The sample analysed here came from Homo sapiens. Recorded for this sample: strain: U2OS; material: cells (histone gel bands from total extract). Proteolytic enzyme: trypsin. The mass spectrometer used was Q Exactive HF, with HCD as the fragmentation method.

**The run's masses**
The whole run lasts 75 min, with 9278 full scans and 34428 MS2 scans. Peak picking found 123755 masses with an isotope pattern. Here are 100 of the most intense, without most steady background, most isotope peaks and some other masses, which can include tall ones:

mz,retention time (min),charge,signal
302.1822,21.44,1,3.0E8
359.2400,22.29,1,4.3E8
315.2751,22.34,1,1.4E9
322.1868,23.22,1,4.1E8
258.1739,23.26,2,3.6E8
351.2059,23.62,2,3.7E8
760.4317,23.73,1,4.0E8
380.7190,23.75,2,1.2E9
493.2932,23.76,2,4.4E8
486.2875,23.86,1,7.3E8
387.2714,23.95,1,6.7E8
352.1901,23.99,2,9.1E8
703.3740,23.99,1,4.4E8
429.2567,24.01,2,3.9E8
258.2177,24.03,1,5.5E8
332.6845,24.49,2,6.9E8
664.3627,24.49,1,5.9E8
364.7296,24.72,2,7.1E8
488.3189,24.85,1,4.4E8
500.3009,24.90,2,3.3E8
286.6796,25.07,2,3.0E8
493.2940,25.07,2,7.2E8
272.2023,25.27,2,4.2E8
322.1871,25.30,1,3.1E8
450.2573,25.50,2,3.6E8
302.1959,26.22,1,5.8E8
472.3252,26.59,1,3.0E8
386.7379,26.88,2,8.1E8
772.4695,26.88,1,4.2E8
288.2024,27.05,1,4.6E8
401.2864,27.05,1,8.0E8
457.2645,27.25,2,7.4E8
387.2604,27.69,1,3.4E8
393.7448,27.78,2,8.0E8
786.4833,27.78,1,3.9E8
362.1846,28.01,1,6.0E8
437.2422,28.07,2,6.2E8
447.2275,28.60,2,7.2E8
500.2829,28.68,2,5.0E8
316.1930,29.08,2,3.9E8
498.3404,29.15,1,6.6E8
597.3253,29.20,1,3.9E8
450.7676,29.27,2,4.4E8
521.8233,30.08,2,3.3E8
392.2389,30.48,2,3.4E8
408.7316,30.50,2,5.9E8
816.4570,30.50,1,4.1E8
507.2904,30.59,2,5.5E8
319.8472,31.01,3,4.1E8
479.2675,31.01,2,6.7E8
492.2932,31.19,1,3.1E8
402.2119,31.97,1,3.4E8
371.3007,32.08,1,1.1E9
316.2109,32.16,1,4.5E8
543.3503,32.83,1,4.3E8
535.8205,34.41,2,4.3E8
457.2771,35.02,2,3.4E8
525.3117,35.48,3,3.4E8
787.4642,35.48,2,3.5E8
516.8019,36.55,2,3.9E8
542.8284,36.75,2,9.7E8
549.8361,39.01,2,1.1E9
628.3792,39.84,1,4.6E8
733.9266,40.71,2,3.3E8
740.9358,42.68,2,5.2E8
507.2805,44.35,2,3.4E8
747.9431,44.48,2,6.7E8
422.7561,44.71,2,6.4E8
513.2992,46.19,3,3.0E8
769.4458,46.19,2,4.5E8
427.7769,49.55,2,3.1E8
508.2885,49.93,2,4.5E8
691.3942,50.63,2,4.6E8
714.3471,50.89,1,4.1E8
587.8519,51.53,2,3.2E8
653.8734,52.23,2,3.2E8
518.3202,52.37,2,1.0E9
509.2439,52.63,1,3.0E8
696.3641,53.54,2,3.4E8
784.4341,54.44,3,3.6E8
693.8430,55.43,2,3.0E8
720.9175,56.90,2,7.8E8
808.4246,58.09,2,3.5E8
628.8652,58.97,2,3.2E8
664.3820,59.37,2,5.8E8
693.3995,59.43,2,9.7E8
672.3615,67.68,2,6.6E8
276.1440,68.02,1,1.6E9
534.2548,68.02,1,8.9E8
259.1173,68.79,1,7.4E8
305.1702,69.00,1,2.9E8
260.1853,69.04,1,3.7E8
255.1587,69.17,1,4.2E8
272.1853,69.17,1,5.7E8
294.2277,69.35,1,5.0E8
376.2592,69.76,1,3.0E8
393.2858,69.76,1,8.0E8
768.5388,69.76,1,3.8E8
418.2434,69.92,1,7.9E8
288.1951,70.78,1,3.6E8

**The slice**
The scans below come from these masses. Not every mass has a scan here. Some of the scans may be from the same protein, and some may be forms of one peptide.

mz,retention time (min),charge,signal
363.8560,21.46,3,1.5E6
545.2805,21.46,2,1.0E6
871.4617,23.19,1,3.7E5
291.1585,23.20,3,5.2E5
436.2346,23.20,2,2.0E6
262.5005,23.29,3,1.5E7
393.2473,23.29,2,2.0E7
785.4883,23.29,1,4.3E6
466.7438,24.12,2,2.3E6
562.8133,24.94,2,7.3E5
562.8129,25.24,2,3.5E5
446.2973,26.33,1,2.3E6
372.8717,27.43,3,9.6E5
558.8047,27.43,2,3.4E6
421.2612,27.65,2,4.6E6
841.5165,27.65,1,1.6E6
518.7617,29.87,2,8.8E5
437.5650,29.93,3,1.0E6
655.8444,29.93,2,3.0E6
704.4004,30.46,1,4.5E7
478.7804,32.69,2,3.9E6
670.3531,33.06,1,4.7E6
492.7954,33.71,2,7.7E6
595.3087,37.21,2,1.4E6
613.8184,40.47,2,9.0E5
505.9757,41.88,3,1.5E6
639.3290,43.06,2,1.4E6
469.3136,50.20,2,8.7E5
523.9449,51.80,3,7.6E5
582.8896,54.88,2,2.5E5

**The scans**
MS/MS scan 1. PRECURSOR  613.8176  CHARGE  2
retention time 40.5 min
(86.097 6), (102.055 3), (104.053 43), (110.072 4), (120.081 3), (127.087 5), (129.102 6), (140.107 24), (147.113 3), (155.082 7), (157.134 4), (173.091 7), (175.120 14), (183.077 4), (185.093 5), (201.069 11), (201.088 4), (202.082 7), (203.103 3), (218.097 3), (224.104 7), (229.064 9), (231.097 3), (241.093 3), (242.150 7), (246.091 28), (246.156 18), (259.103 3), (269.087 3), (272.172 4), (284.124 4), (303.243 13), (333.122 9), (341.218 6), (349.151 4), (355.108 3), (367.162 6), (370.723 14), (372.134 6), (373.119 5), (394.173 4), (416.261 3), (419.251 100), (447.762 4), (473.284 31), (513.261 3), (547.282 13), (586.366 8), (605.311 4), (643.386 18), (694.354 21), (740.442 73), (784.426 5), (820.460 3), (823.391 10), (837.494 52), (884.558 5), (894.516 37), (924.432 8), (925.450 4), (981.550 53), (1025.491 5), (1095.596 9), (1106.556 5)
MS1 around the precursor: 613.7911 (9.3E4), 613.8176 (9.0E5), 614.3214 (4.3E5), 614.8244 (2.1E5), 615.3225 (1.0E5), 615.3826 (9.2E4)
Matched peaks: 86.097 is Imm-L/I | 104.053 is Imm-M | 127.087 is int. GP-CO | 155.082 is int. GP | 175.120 is y1+ | 202.082 is int. NS | 218.097 is a2+ | 229.064 is b2-NH3+ | 241.093 is int. NSG-H2O | 242.150 is int. GK[+56.0262] | 246.091 is b2+ | 259.103 is int. NSG | 333.122 is b3+ | 370.723 is y7++ | 372.134 is b4-H2O+ | 373.119 is b4-NH3+ | 416.261 is y3+ | 419.251 is y8++ | 447.762 is y9++ | 473.284 is y4+ | 586.366 is y5+ | 605.311 is parent-NH3++ | 643.386 is y6+ | 740.442 is y7+ | 820.460 is y8-NH3+ | 837.494 is y8+ | 894.516 is y9+ | 981.550 is y10+ | 1095.596 is y11+
Assignment: MNSGPPGLGGK[+56.0262]R
Match confidence: fairly high
Not ruled out: n/a
From: Ribosome biogenesis regulatory protein homolog (RRS1, Q15050)

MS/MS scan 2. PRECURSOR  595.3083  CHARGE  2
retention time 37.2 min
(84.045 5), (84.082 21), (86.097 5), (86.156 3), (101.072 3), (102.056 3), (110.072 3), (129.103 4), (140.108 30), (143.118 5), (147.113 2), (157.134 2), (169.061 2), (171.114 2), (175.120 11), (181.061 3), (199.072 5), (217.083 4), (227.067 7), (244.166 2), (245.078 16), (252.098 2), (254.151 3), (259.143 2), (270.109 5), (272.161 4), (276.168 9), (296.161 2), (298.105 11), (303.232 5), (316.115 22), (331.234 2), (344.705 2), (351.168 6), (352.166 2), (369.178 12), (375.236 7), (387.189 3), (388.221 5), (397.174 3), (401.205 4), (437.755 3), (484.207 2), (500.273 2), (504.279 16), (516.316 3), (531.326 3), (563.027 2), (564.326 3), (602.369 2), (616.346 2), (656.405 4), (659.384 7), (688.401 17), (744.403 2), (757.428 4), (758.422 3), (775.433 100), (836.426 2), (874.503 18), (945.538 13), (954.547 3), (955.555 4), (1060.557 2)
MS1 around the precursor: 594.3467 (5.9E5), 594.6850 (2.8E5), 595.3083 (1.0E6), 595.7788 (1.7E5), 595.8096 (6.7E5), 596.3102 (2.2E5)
Matched peaks: 84.045 is Imm-E-H2O | 102.056 is a1+ | 143.118 is int. AV-CO | 171.114 is int. AV | 175.120 is y1+ | 217.083 is a2+ | 227.067 is b2-H2O+ | 244.166 is int. SK[+56.0262]-CO | 245.078 is b2+ | 254.151 is int. SK[+56.0262]-H2O | 259.143 is y2-NH3+ | 272.161 is int. SK[+56.0262] | 276.168 is y2+ | 298.105 is b3-H2O+ | 316.115 is b3+ | 344.705 is y5++ | 375.236 is y3+ | 388.221 is y6++ | 397.174 is b4-H2O+ | 401.205 is int. SK[+56.0262]E | 437.755 is y7++ | 484.207 is b5-H2O+ | 500.273 is int. VSK[+56.0262]E | 504.279 is y4+ | 688.401 is y5+ | 757.428 is y6-H2O+ | 775.433 is y6+ | 874.503 is y7+ | 945.538 is y8+ | 1060.557 is y9+
Assignment: EDAVSK[+56.0262]EVTR
Match confidence: fairly high
Not ruled out: n/a
From: Translocon-associated protein subunit gamma (SSR3, Q9UNL2)

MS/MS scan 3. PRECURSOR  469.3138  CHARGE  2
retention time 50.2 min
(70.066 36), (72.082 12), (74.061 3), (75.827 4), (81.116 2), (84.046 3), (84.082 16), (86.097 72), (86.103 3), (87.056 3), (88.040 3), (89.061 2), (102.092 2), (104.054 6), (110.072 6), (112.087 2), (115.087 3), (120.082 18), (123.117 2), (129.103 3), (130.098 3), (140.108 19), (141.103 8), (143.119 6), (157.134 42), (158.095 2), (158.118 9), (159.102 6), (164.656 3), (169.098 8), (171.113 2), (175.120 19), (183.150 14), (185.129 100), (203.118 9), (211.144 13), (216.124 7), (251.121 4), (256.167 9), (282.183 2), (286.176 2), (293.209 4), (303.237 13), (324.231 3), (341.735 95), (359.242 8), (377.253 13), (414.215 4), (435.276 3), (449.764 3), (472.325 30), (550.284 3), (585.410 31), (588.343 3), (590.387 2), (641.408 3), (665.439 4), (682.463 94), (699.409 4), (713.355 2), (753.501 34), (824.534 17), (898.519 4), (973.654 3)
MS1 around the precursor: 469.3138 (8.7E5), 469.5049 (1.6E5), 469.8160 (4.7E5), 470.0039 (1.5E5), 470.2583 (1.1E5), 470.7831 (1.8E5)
Matched peaks: 70.066 is Imm-P | 86.097 is Imm-L/I | 112.087 is Imm-R-NH3 | 141.103 is int. AP-CO | 157.134 is a2+ | 158.095 is y1-NH3+ | 169.098 is int. AP | 175.120 is y1+ | 183.150 is int. PL-CO | 185.129 is b2+ | 211.144 is int. PL | 256.167 is b3+ | 282.183 is int. APL | 293.209 is y4++ | 324.231 is int. PLL | 341.735 is y5++ | 359.242 is y2+ | 377.253 is y6++ | 472.325 is y3+ | 585.410 is y4+ | 665.439 is y5-NH3+ | 682.463 is y5+ | 753.501 is y6+ | 824.534 is y7+
Assignment: LAAPLLK[+56.0262]R
Match confidence: fairly high
Not ruled out: n/a
From: Delta-1-pyrroline-5-carboxylate synthase (ALDH18A1, P54886)

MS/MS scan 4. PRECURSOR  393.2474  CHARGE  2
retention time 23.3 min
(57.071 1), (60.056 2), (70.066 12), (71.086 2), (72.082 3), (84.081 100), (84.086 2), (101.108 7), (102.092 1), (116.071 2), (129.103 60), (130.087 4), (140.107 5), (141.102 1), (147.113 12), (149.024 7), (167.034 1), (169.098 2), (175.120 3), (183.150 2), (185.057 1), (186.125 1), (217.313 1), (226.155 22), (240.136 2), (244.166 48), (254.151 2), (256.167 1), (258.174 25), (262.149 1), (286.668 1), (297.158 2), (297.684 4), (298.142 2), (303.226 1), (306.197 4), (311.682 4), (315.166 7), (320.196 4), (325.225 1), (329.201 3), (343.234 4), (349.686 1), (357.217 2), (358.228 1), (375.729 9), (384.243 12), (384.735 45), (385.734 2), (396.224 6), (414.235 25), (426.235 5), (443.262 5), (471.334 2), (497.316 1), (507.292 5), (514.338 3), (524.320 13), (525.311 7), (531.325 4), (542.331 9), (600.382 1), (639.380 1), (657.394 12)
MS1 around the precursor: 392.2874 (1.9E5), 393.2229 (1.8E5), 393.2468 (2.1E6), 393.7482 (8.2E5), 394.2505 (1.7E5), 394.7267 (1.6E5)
Matched peaks: 70.066 is Imm-P | 72.082 is Imm-V | 84.081 is Imm-K-NH3 | 101.108 is a1+ | 129.103 is y1-H2O+ | 130.087 is y1-NH3+ | 147.113 is y1+ | 169.098 is b2-NH3+ | 186.125 is b2+ | 226.155 is y2-H2O+ | 244.166 is y2+ | 297.158 is b3-H2O+ | 298.142 is b3-NH3+ | 311.682 is b6-NH3++ | 315.166 is b3+ | 320.196 is b6++ | 325.225 is y3-H2O+ | 329.201 is y6++ | 343.234 is y3+ | 357.217 is int. EKV | 384.243 is parent-H2O++ | 384.735 is parent-NH3++ | 414.235 is int. GEKV | 426.235 is b4-NH3+ | 443.262 is b4+ | 471.334 is y4+ | 514.338 is a5+ | 524.320 is b5-H2O+ | 542.331 is b5+ | 639.380 is b6+ | 657.394 is y6+
Assignment: KGEKVPK
Match confidence: high
Not ruled out: n/a
From: Non-histone chromosomal protein HMG-17 (HMGN2, P05204)

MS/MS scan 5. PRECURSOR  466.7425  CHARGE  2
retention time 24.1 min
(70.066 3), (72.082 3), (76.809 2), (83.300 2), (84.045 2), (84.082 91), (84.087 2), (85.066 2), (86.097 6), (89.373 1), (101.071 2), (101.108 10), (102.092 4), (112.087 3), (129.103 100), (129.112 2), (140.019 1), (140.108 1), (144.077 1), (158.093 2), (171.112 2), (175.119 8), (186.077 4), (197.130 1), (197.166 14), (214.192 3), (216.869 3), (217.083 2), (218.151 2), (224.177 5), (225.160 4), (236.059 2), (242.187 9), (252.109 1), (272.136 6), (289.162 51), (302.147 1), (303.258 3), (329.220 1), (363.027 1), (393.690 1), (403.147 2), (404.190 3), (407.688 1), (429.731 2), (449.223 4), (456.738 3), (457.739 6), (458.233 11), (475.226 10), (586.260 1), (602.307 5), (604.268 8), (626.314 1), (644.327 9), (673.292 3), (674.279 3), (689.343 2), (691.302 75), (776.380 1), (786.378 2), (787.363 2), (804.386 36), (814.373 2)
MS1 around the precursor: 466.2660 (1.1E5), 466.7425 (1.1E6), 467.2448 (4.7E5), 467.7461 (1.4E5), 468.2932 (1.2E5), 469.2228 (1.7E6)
Matched peaks: 84.045 is Imm-E-H2O | 84.082 is Imm-K-NH3 | 86.097 is Imm-L/I | 101.108 is a1+ | 112.087 is Imm-R-NH3 | 129.112 is Imm-R | 158.093 is y1-NH3+ | 175.119 is y1+ | 214.192 is a2+ | 217.083 is int. SE | 224.177 is b2-H2O+ | 225.160 is b2-NH3+ | 242.187 is b2+ | 272.136 is y2-NH3+ | 289.162 is y2+ | 329.220 is b3+ | 393.690 is y7-H2O++ | 403.147 is int. SEAD | 404.190 is y3+ | 457.739 is parent-H2O++ | 458.233 is parent-NH3++ | 475.226 is y4+ | 586.260 is y5-H2O+ | 604.268 is y5+ | 626.314 is b6-H2O+ | 644.327 is b6+ | 673.292 is y6-H2O+ | 674.279 is y6-NH3+ | 691.302 is y6+ | 786.378 is y7-H2O+ | 787.363 is y7-NH3+ | 804.386 is y7+
Assignment: KLSEADNR
Match confidence: high
Not ruled out: n/a
From: Translocon-associated protein subunit gamma (SSR3, Q9UNL2)

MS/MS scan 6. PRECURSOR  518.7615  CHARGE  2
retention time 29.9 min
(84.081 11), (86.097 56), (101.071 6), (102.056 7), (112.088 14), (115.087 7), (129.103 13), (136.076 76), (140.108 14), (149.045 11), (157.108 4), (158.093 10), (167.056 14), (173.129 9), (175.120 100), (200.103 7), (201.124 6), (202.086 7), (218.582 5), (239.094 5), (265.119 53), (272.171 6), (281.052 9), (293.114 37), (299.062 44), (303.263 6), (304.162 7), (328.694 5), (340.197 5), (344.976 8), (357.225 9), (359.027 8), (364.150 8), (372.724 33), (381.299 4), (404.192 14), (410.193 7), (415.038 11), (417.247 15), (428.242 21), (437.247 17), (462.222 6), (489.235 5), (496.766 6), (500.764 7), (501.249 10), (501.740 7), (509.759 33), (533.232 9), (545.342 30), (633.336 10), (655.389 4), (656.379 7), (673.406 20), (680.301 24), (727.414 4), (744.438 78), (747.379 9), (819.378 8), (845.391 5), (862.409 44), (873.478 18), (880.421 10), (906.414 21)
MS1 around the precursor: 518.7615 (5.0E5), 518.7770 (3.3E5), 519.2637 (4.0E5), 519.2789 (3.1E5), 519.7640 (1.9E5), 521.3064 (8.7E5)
Matched peaks: 86.097 is Imm-L/I | 102.056 is Imm-E | 112.088 is Imm-R-NH3 | 157.108 is y1-H2O+ | 158.093 is y1-NH3+ | 173.129 is a2+ | 175.120 is y1+ | 201.124 is b2+ | 340.197 is b3-NH3+ | 357.225 is b3+ | 404.192 is y3+ | 410.193 is y6-NH3++ | 462.222 is y7++ | 509.759 is parent-H2O++ | 533.232 is y4+ | 633.336 is b5+ | 680.301 is y5+ | 747.379 is b6+ | 819.378 is y6-NH3+ | 862.409 is b7+ | 906.414 is y7-NH3+
Assignment: LSRFENDR
Match confidence: high
Not ruled out: n/a
From: AP-1 complex subunit mu-1 (AP1M1, Q9BXS5)

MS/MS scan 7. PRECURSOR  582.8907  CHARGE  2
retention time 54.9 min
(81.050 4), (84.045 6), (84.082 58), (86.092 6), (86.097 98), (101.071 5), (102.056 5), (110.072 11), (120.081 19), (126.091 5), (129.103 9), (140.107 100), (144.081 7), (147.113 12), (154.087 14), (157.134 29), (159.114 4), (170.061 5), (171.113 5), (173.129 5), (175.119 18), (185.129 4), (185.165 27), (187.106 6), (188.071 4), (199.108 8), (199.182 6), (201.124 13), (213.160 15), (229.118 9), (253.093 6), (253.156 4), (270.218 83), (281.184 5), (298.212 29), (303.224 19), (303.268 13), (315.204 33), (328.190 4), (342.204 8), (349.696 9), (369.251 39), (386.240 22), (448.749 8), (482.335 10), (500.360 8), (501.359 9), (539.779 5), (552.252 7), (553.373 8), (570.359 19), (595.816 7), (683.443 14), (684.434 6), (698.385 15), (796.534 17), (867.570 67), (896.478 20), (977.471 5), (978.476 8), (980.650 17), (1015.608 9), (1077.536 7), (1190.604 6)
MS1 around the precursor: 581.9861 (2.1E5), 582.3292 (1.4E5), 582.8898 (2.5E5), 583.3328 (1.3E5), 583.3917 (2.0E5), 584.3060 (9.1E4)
Matched peaks: 84.082 is Imm-K-NH3 | 86.097 is Imm-L/I | 129.103 is y1-H2O+ | 147.113 is y1+ | 157.134 is a1+ | 185.129 is int. LA | 201.124 is y2-NH3+ | 270.218 is a2+ | 281.184 is b2-NH3+ | 298.212 is b2+ | 315.204 is y3+ | 369.251 is b3+ | 386.240 is y4+ | 482.335 is b4+ | 570.359 is y5+ | 683.443 is y6+ | 796.534 is y7+ | 867.570 is y8+ | 980.650 is y9+
Assignment: K[+56.0262]LALLK[+56.0262]APAK
Match confidence: fairly high
Not ruled out: n/a
From: Leydig cell tumor 10 kDa protein homolog (C19orf53, Q9UNZ5)

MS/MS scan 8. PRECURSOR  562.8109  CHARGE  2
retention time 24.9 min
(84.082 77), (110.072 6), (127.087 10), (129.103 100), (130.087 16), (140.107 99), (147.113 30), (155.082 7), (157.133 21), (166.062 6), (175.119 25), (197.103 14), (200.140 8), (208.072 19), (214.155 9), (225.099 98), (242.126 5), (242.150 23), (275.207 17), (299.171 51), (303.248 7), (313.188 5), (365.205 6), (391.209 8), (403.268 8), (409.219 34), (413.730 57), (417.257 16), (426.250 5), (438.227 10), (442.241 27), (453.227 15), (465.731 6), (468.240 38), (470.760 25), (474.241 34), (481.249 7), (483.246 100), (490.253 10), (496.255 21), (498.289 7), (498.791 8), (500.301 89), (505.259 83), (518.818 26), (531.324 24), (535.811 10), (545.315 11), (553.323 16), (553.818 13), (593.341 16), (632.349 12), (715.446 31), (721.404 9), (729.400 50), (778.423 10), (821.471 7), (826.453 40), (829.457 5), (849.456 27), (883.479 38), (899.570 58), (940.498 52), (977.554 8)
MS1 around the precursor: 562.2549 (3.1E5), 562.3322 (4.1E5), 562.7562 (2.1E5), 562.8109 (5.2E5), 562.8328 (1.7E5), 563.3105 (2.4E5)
Matched peaks: 84.082 is Imm-K-NH3 | 157.133 is a1+ | 175.119 is y1+ | 214.155 is a2+ | 242.150 is b2+ | 299.171 is b3+ | 365.205 is y7++ | 413.730 is y8++ | 417.257 is y4+ | 442.241 is y9++ | 545.315 is y5+ | 632.349 is y6+ | 729.400 is y7+ | 826.453 is y8+ | 883.479 is y9+ | 940.498 is y10+
Assignment: K[+56.0262]GGPPSQGGKR
Match confidence: medium
Not ruled out: [+56.0262]-KGGPPSQGGKR (very low)
Positional isomers that this scan does not fully resolve.
From: Ribosome biogenesis regulatory protein homolog (RRS1, Q15050)

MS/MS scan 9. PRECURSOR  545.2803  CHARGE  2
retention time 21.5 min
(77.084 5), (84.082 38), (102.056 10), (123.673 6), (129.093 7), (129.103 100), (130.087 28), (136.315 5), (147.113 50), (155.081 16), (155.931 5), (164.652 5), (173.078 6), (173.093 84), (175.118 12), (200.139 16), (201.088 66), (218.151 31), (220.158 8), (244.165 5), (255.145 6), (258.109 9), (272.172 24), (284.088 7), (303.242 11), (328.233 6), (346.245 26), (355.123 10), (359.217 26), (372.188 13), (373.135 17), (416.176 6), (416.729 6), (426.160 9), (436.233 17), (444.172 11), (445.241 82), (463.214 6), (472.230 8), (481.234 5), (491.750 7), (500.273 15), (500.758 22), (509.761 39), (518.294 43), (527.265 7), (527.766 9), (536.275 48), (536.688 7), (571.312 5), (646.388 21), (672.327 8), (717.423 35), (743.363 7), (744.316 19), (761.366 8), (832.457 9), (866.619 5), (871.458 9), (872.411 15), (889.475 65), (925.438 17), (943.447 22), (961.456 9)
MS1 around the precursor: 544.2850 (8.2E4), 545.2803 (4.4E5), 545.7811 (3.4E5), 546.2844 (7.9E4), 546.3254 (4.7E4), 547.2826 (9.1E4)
Matched peaks: 84.082 is Imm-K-NH3 | 102.056 is Imm-E | 129.103 is y1-H2O+ | 130.087 is y1-NH3+ | 147.113 is y1+ | 173.093 is a2+ | 200.139 is y2-H2O+ | 201.088 is b2+ | 218.151 is y2+ | 258.109 is b3+ | 328.233 is y3-H2O+ | 346.245 is y3+ | 355.123 is b4-H2O+ | 359.217 is y7++ | 372.188 is int. GDAK | 373.135 is b4+ | 416.176 is a5+ | 416.729 is y8++ | 426.160 is b5-H2O+ | 436.233 is y9-H2O++ | 444.172 is b5+ | 445.241 is y9++ | 472.230 is b10++ | 500.758 is y10-H2O++ | 509.761 is y10++ | 518.294 is y5+ | 536.275 is parent-H2O++ | 646.388 is y6+ | 717.423 is y7+ | 744.316 is b8+ | 832.457 is y8+ | 871.458 is y9-H2O+ | 872.411 is b9+ | 889.475 is y9+ | 925.438 is b10-H2O+ | 943.447 is b10+
Assignment: AEGDAKGDKAK
Match confidence: high
Not ruled out: n/a
From: Non-histone chromosomal protein HMG-17 (HMGN2, P05204)

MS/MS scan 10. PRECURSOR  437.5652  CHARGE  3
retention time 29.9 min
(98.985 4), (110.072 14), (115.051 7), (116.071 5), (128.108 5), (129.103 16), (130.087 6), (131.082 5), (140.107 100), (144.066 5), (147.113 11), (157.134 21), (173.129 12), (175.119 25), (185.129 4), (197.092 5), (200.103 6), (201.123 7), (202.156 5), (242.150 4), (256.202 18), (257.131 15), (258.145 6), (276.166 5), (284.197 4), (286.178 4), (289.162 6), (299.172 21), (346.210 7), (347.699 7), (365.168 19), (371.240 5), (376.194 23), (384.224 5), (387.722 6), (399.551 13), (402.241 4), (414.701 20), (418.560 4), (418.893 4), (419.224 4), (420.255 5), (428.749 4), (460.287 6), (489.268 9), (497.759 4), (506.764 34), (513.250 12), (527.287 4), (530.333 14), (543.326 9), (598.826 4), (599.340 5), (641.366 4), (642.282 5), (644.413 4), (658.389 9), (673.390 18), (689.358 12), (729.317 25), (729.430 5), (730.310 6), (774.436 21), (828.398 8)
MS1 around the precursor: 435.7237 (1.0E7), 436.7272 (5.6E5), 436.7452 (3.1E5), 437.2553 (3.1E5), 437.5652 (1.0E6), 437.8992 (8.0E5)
Matched peaks: 110.072 is Imm-H | 115.051 is b2+ | 175.119 is y1+ | 242.150 is b4++ | 257.131 is y5++ | 289.162 is y3+ | 299.172 is b3+ | 365.168 is y7++ | 376.194 is y4+ | 399.551 is y10+++ | 414.701 is y8++ | 418.560 is y11+++ | 418.893 is y11+++ 13C | 419.224 is y11+++ 13C2 | 497.759 is y9-H2O++ | 506.764 is y9++ | 513.250 is y5+ | 598.826 is y10++ | 828.398 is y8+
Assignment: GGK[+56.0262]K[+56.0262]VSEHSGGR
Match confidence: fairly high
Not ruled out: n/a
From: Thioredoxin domain-containing protein 5 (TXNDC5, Q8NBS9)

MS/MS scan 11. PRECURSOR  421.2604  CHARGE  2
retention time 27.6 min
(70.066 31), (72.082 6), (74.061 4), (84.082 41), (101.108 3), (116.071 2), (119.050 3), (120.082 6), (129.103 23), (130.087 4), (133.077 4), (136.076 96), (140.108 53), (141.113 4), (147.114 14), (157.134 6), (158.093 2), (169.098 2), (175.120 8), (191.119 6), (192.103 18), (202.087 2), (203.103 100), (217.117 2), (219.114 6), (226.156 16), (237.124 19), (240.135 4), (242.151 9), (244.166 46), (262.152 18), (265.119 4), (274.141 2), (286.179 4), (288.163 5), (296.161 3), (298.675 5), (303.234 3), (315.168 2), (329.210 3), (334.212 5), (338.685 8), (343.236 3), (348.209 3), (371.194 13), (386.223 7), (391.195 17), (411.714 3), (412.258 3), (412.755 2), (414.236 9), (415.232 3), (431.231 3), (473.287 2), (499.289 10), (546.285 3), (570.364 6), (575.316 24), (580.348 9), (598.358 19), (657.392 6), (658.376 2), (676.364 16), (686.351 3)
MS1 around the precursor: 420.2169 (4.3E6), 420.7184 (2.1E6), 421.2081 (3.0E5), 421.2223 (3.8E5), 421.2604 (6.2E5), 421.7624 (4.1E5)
Against scan 4, this peptide measures about 56.03 Da heavier. Recurring here: scan 4's y1+, y2+, y3+ and y6+. Shifted by that mass, divided by the ion's charge: scan 4's b2+ to 242.151, b3+ to 371.194, b4+ to 499.289, b5+ to 598.358, b6++ to 348.209.
Matched peaks: 70.066 is Imm-P | 72.082 is Imm-V | 84.082 is Imm-K-NH3 | 101.108 is Imm-K | 129.103 is y1-H2O+ | 130.087 is y1-NH3+ | 147.114 is y1+ | 157.134 is a1+ | 226.156 is y2-H2O+ | 242.151 is b2+ | 244.166 is y2+ | 315.168 is int. GEK | 343.236 is y3+ | 348.209 is b6++ | 371.194 is b3+ | 412.258 is parent-H2O++ | 414.236 is int. GEKV | 499.289 is b4+ | 570.364 is a5+ | 580.348 is b5-H2O+ | 598.358 is b5+ | 657.392 is y6+
Assignment: K[+56.0262]GEKVPK
Match confidence: fairly high
Not ruled out: n/a
From: Non-histone chromosomal protein HMG-17 (HMGN2, P05204)

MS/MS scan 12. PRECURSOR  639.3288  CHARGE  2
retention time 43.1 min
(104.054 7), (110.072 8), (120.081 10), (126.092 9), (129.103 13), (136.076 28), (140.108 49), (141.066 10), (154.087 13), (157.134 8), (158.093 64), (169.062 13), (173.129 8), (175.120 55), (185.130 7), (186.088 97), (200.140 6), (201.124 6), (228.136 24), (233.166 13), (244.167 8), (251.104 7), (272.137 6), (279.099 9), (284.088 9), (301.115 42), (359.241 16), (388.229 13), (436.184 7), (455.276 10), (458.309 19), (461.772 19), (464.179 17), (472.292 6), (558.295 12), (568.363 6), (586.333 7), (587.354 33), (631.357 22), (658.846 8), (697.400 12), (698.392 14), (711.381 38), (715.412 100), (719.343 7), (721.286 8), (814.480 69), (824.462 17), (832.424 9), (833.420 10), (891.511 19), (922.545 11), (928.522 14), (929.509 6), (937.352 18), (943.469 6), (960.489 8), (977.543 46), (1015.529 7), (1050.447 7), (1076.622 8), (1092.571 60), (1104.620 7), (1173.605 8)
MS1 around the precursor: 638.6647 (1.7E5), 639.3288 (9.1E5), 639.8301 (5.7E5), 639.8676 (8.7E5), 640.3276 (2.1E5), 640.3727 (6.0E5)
Matched peaks: 136.076 is Imm-Y | 158.093 is a2+ | 169.062 is b2-NH3+ | 175.120 is y1+ | 186.088 is b2+ | 200.140 is int. VQ-CO | 228.136 is int. VQ | 251.104 is int. DY-CO | 279.099 is int. DY | 284.088 is b3-NH3+ | 301.115 is b3+ | 359.241 is y2+ | 436.184 is a4+ | 458.309 is y3+ | 464.179 is b4+ | 587.354 is y4+ | 697.400 is y5-H2O+ | 698.392 is y5-NH3+ | 715.412 is y5+ | 814.480 is y6+ | 977.543 is y7+ | 1092.571 is y8+
Assignment: NADYVQEVK[+56.0262]R
Match confidence: fairly high
Not ruled out: n/a
From: Synaptic vesicle membrane protein VAT-1 homolog-like (VAT1L, Q9HCJ6)

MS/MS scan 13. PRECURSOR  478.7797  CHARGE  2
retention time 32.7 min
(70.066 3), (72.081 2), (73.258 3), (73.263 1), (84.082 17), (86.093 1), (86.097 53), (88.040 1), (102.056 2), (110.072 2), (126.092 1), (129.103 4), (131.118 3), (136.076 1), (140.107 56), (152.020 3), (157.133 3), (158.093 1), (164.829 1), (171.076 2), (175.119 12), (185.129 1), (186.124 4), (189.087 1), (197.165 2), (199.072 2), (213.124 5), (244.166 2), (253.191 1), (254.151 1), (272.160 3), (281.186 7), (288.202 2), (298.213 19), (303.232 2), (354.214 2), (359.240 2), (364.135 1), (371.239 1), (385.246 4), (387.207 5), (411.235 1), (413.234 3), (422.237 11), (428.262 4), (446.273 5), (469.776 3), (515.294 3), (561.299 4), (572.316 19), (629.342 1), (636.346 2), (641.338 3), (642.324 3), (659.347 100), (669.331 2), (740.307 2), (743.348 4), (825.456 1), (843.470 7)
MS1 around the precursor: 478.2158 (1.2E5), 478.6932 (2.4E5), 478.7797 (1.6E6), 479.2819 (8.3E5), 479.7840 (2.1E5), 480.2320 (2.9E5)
Matched peaks: 70.066 is Imm-P | 72.081 is Imm-V | 86.097 is Imm-L/I | 158.093 is y1-NH3+ | 175.119 is y1+ | 213.124 is b4-NH3++ | 244.166 is int. K[+56.0262]S-CO | 254.151 is int. GPV | 272.160 is int. K[+56.0262]S | 281.186 is b2-NH3+ | 298.213 is b2+ | 354.214 is y3-NH3+ | 371.239 is y3+ | 385.246 is b3+ | 411.235 is y4-NH3+ | 413.234 is y8-H2O++ | 422.237 is y8++ | 428.262 is y4+ | 469.776 is parent-H2O++ | 515.294 is y5+ | 572.316 is y6+ | 641.338 is y7-H2O+ | 642.324 is y7-NH3+ | 659.347 is y7+ | 825.456 is y8-H2O+ | 843.470 is y8+
Assignment: LK[+56.0262]SGSGPVR
Match confidence: fairly high
Not ruled out: n/a
From: Nucleoplasmin-3 (NPM3, O75607)

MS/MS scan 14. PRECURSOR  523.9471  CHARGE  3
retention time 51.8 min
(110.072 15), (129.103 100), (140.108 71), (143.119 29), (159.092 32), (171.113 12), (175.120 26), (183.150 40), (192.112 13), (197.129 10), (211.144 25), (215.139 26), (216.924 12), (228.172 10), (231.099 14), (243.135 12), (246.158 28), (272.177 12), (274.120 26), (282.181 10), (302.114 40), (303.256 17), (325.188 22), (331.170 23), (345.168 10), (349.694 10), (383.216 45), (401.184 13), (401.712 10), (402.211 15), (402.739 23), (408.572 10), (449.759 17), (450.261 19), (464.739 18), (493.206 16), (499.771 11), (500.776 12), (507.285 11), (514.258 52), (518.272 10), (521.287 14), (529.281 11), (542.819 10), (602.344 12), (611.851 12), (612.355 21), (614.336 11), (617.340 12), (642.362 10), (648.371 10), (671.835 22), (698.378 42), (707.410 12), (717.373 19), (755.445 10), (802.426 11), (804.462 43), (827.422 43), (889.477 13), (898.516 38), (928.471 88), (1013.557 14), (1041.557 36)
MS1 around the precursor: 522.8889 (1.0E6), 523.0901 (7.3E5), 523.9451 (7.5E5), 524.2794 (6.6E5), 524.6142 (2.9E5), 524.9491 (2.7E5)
Matched peaks: none
Assignment: not identified

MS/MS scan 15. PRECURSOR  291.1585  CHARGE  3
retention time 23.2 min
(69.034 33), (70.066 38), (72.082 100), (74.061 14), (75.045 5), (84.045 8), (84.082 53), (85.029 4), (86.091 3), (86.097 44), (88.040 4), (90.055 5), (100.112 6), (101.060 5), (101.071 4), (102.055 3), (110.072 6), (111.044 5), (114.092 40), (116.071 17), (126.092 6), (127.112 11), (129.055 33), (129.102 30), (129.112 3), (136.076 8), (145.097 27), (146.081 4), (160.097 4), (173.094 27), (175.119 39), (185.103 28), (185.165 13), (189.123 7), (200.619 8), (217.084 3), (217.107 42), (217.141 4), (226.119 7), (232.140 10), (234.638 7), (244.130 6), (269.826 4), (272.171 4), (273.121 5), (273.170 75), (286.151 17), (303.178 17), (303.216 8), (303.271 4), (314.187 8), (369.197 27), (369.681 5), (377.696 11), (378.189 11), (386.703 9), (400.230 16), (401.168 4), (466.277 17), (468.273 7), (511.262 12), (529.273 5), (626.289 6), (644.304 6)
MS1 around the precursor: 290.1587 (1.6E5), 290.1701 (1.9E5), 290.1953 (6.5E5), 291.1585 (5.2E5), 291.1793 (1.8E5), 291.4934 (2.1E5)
Matched peaks: 70.066 is Imm-P | 72.082 is Imm-V | 84.045 is Imm-E-H2O | 84.082 is Imm-K-NH3 | 88.040 is Imm-D | 101.071 is Imm-Q | 102.055 is Imm-E | 129.112 is Imm-R | 175.119 is y1+ | 200.619 is y3++ | 286.151 is y2-NH3+ | 303.178 is y2+ | 377.696 is y6-H2O++ | 378.189 is y6-NH3++ | 386.703 is y6++ | 400.230 is y3+ | 511.262 is y4-H2O+ | 529.273 is y4+ | 626.289 is y5-H2O+ | 644.304 is y5+
Assignment: VKDEPQR
Match confidence: high
Not ruled out: n/a
From: Non-histone chromosomal protein HMG-17 (HMGN2, P05204) (or a close relative)

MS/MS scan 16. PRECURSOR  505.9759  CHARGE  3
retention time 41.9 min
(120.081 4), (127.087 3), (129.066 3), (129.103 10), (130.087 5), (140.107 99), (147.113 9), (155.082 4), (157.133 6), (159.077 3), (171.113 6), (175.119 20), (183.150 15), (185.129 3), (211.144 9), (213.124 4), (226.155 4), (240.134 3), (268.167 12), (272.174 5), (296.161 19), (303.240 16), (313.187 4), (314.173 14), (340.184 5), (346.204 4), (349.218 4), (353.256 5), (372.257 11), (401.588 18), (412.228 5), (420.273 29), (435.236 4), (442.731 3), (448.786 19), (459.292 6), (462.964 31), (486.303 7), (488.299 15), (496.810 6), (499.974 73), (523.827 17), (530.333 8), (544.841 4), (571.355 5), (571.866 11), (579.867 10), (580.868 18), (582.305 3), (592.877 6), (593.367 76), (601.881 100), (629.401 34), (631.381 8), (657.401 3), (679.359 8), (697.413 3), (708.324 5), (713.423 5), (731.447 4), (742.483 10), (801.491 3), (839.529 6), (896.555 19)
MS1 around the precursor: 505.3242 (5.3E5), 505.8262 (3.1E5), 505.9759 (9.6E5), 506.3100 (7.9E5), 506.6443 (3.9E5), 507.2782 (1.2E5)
Matched peaks: 175.119 is y1+ | 296.161 is b2-H2O+ | 314.173 is b2+ | 401.588 is y10+++ | 462.964 is y11+++ | 486.303 is y4+ | 488.299 is y8-NH3++ | 496.810 is y8++ | 499.974 is parent-H2O+++ | 544.841 is y9-NH3++ | 592.877 is y10-H2O++ | 593.367 is y10-NH3++ | 601.881 is y10++
Assignment: EK[+56.0262]PLPRPRPLTR
Match confidence: low
Not ruled out: n/a
From: Ribosome biogenesis regulatory protein homolog (RRS1, Q15050), if the peptide is right

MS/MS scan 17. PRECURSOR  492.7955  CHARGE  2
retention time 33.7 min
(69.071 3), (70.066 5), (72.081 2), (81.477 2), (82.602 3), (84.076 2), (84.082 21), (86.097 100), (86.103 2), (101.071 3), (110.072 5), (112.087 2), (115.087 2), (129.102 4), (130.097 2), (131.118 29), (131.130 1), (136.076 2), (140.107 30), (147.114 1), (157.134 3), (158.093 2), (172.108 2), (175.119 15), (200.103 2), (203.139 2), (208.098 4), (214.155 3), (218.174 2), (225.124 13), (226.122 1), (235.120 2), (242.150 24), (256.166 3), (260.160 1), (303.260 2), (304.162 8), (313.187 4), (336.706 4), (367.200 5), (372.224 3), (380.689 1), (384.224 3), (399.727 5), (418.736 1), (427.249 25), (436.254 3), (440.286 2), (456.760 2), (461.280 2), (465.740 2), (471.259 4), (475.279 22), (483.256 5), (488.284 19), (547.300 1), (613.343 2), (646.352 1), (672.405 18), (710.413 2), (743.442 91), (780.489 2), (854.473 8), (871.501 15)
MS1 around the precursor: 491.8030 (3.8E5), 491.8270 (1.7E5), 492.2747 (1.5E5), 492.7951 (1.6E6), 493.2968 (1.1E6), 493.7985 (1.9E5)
Matched peaks: 86.097 is Imm-L/I | 101.071 is Imm-Q | 112.087 is Imm-R-NH3 | 158.093 is y1-NH3+ | 172.108 is int. QA-CO | 175.119 is y1+ | 200.103 is int. QA | 214.155 is a2+ | 225.124 is b2-NH3+ | 242.150 is b2+ | 256.166 is int. AK[+56.0262] | 304.162 is y2+ | 313.187 is b3+ | 336.706 is y4++ | 372.224 is y5++ | 384.224 is int. QAK[+56.0262] | 427.249 is y6-H2O++ | 436.254 is y6++ | 440.286 is int. AK[+56.0262]K[+56.0262] | 471.259 is y3-NH3+ | 488.284 is y3+ | 672.405 is y4+ | 743.442 is y5+ | 854.473 is y6-NH3+ | 871.501 is y6+
Assignment: IQAK[+56.0262]K[+56.0262]ER
Match confidence: fairly high
Not ruled out: n/a
From: Ribosome biogenesis regulatory protein homolog (RRS1, Q15050) (or a close relative)

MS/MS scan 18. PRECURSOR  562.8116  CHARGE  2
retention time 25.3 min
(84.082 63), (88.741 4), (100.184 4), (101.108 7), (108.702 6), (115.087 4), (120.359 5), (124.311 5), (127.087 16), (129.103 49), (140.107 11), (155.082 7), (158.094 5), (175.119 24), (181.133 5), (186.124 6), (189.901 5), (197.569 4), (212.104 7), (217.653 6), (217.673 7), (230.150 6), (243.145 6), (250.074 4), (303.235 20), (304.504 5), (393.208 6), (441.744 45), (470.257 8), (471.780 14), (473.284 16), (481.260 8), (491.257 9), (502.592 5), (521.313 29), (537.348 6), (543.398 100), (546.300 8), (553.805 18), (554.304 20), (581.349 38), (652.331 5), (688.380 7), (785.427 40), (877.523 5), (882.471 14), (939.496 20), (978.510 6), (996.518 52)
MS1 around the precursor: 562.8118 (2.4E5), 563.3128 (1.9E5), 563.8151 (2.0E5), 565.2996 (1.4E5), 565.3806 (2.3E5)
Matched peaks: 84.082 is Imm-K-NH3 | 101.108 is a1+ | 158.094 is y1-NH3+ | 175.119 is y1+ | 186.124 is b2+ | 212.104 is int. GGP | 243.145 is b3+ | 441.744 is y8++ | 470.257 is y9++ | 473.284 is y4+ | 553.805 is parent-H2O++ | 554.304 is parent-NH3++ | 652.331 is b7+ | 688.380 is y6+ | 785.427 is y7+ | 882.471 is y8+ | 939.496 is y9+ | 978.510 is y10-H2O+ | 996.518 is y10+
Assignment: KGGPPSQGGK[+56.0262]R
Match confidence: fairly high
Not ruled out: n/a
From: Ribosome biogenesis regulatory protein homolog (RRS1, Q15050)

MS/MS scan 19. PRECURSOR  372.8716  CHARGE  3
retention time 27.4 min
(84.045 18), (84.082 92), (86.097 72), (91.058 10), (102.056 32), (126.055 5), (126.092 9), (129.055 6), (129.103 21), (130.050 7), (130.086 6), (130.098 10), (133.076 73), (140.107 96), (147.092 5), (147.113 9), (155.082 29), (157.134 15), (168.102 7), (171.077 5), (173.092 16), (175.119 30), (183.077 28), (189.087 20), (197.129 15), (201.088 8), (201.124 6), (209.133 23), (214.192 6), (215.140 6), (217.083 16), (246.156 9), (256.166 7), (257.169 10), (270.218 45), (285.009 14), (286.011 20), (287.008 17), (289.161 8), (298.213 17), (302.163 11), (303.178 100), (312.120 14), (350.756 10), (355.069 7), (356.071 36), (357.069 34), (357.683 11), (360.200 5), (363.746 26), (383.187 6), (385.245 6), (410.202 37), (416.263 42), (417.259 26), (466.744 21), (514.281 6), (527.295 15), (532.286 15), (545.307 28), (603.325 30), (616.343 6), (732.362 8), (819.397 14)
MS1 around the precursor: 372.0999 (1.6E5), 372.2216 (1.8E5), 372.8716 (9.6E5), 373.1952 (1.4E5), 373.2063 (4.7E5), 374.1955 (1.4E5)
Matched peaks: 84.045 is Imm-E-H2O | 84.082 is Imm-K-NH3 | 86.097 is Imm-L/I | 102.056 is Imm-E | 129.103 is y1-H2O+ | 130.086 is y1-NH3+ | 147.113 is y1+ | 157.134 is a1+ | 209.133 is y3++ | 270.218 is a2+ | 298.213 is b2+ | 302.163 is y5++ | 357.683 is y6-H2O++ | 385.245 is b3+ | 410.202 is y7++ | 417.259 is y3+ | 466.744 is y8++ | 532.286 is y4+ | 603.325 is y5+ | 732.362 is y6+ | 819.397 is y7+
Assignment: K[+56.0262]LSEADNRK
Match confidence: fairly high
Not ruled out: n/a
From: Translocon-associated protein subunit gamma (SSR3, Q9UNL2)

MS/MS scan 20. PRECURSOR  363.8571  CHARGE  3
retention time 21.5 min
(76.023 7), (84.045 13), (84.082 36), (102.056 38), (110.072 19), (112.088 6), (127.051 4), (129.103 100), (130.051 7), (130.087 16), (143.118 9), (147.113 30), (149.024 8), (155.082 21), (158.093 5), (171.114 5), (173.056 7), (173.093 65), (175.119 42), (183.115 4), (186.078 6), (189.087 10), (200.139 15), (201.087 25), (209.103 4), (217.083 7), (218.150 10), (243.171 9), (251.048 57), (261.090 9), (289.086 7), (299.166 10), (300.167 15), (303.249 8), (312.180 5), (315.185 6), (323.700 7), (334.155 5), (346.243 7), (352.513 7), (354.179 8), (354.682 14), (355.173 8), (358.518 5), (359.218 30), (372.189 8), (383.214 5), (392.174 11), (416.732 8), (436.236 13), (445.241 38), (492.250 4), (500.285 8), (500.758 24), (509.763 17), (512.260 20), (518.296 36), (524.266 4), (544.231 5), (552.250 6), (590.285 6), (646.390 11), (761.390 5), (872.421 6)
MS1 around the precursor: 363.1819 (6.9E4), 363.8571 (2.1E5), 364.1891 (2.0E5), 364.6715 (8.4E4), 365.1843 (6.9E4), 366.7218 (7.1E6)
The same neutral mass as scan 9, in a different charge state and at about the same time. Recurring here: that scan's y2+, y3+, y5+, y6+, y7++, y8++, y9++ and y10++.
Matched peaks: 84.045 is Imm-E-H2O | 84.082 is Imm-K-NH3 | 102.056 is Imm-E | 129.103 is y1-H2O+ | 130.087 is y1-NH3+ | 147.113 is y1+ | 173.093 is a2+ | 200.139 is y2-H2O+ | 201.087 is b2+ | 218.150 is y2+ | 315.185 is y6-NH3++ | 323.700 is y6++ | 346.243 is y3+ | 359.218 is y7++ | 372.189 is int. GDAK | 416.732 is y8++ | 436.236 is y9-H2O++ | 445.241 is y9++ | 500.285 is y5-H2O+ | 500.758 is y10-H2O++ | 509.763 is y10++ | 518.296 is y5+ | 646.390 is y6+ | 872.421 is b9+
Assignment: AEGDAKGDKAK
Match confidence: high
Not ruled out: n/a
From: Non-histone chromosomal protein HMG-17 (HMGN2, P05204)

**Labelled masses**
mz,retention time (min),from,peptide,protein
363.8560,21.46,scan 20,AEGDAKGDKAK,HMGN2
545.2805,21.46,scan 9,AEGDAKGDKAK,HMGN2
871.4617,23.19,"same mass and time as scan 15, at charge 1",VKDEPQR,HMGN2 (or a close relative)
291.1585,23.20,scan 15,VKDEPQR,HMGN2 (or a close relative)
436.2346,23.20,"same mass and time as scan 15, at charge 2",VKDEPQR,HMGN2 (or a close relative)
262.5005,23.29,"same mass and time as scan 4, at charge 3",KGEKVPK,HMGN2
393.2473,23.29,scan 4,KGEKVPK,HMGN2
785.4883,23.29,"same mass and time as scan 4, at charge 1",KGEKVPK,HMGN2
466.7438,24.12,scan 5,KLSEADNR,SSR3
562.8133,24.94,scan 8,K[+56.0262]GGPPSQGGKR (site uncertain),RRS1
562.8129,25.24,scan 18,KGGPPSQGGK[+56.0262]R,RRS1
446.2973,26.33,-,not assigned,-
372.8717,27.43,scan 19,K[+56.0262]LSEADNRK,SSR3
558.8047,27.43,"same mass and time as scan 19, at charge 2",K[+56.0262]LSEADNRK,SSR3
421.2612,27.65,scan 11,K[+56.0262]GEKVPK,HMGN2
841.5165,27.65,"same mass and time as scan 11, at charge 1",K[+56.0262]GEKVPK,HMGN2
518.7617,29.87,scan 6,LSRFENDR,AP1M1
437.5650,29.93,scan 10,GGK[+56.0262]K[+56.0262]VSEHSGGR,TXNDC5
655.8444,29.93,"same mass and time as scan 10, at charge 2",GGK[+56.0262]K[+56.0262]VSEHSGGR,TXNDC5
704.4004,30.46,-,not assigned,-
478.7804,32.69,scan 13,LK[+56.0262]SGSGPVR,NPM3
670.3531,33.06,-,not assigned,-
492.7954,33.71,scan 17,IQAK[+56.0262]K[+56.0262]ER,RRS1 (or a close relative)
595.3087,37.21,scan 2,EDAVSK[+56.0262]EVTR,SSR3
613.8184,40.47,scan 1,MNSGPPGLGGK[+56.0262]R,RRS1
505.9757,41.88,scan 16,EK[+56.0262]PLPRPRPLTR (only a guess),"RRS1, if the peptide is right"
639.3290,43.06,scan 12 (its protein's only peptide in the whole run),NADYVQEVK[+56.0262]R,VAT1L (rests on one peptide)
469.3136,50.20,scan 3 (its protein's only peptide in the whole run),LAAPLLK[+56.0262]R,ALDH18A1 (rests on one peptide)
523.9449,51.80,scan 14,not assigned,-
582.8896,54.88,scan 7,K[+56.0262]LALLK[+56.0262]APAK,C19orf53

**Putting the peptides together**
- Scans 1, 8, 17 and 18: 3 peptides of Ribosome biogenesis regulatory protein homolog (RRS1, Q15050). These scans cover residues 175-181, 324-334 and 342-353 of its 365 residues. 1 of the peptides could also come from a close relative. Scan 16 may belong here too.
- Scans 2, 5 and 19: 3 peptides of Translocon-associated protein subunit gamma (SSR3, Q9UNL2). These scans cover residues 93-111 of its 185 residues.
- Scans 4, 9, 11, 15 and 20: 3 peptides of Non-histone chromosomal protein HMG-17 (HMGN2, P05204). These scans cover residues 6-23 and 48-54 of its 90 residues. 1 of the peptides could also come from a close relative.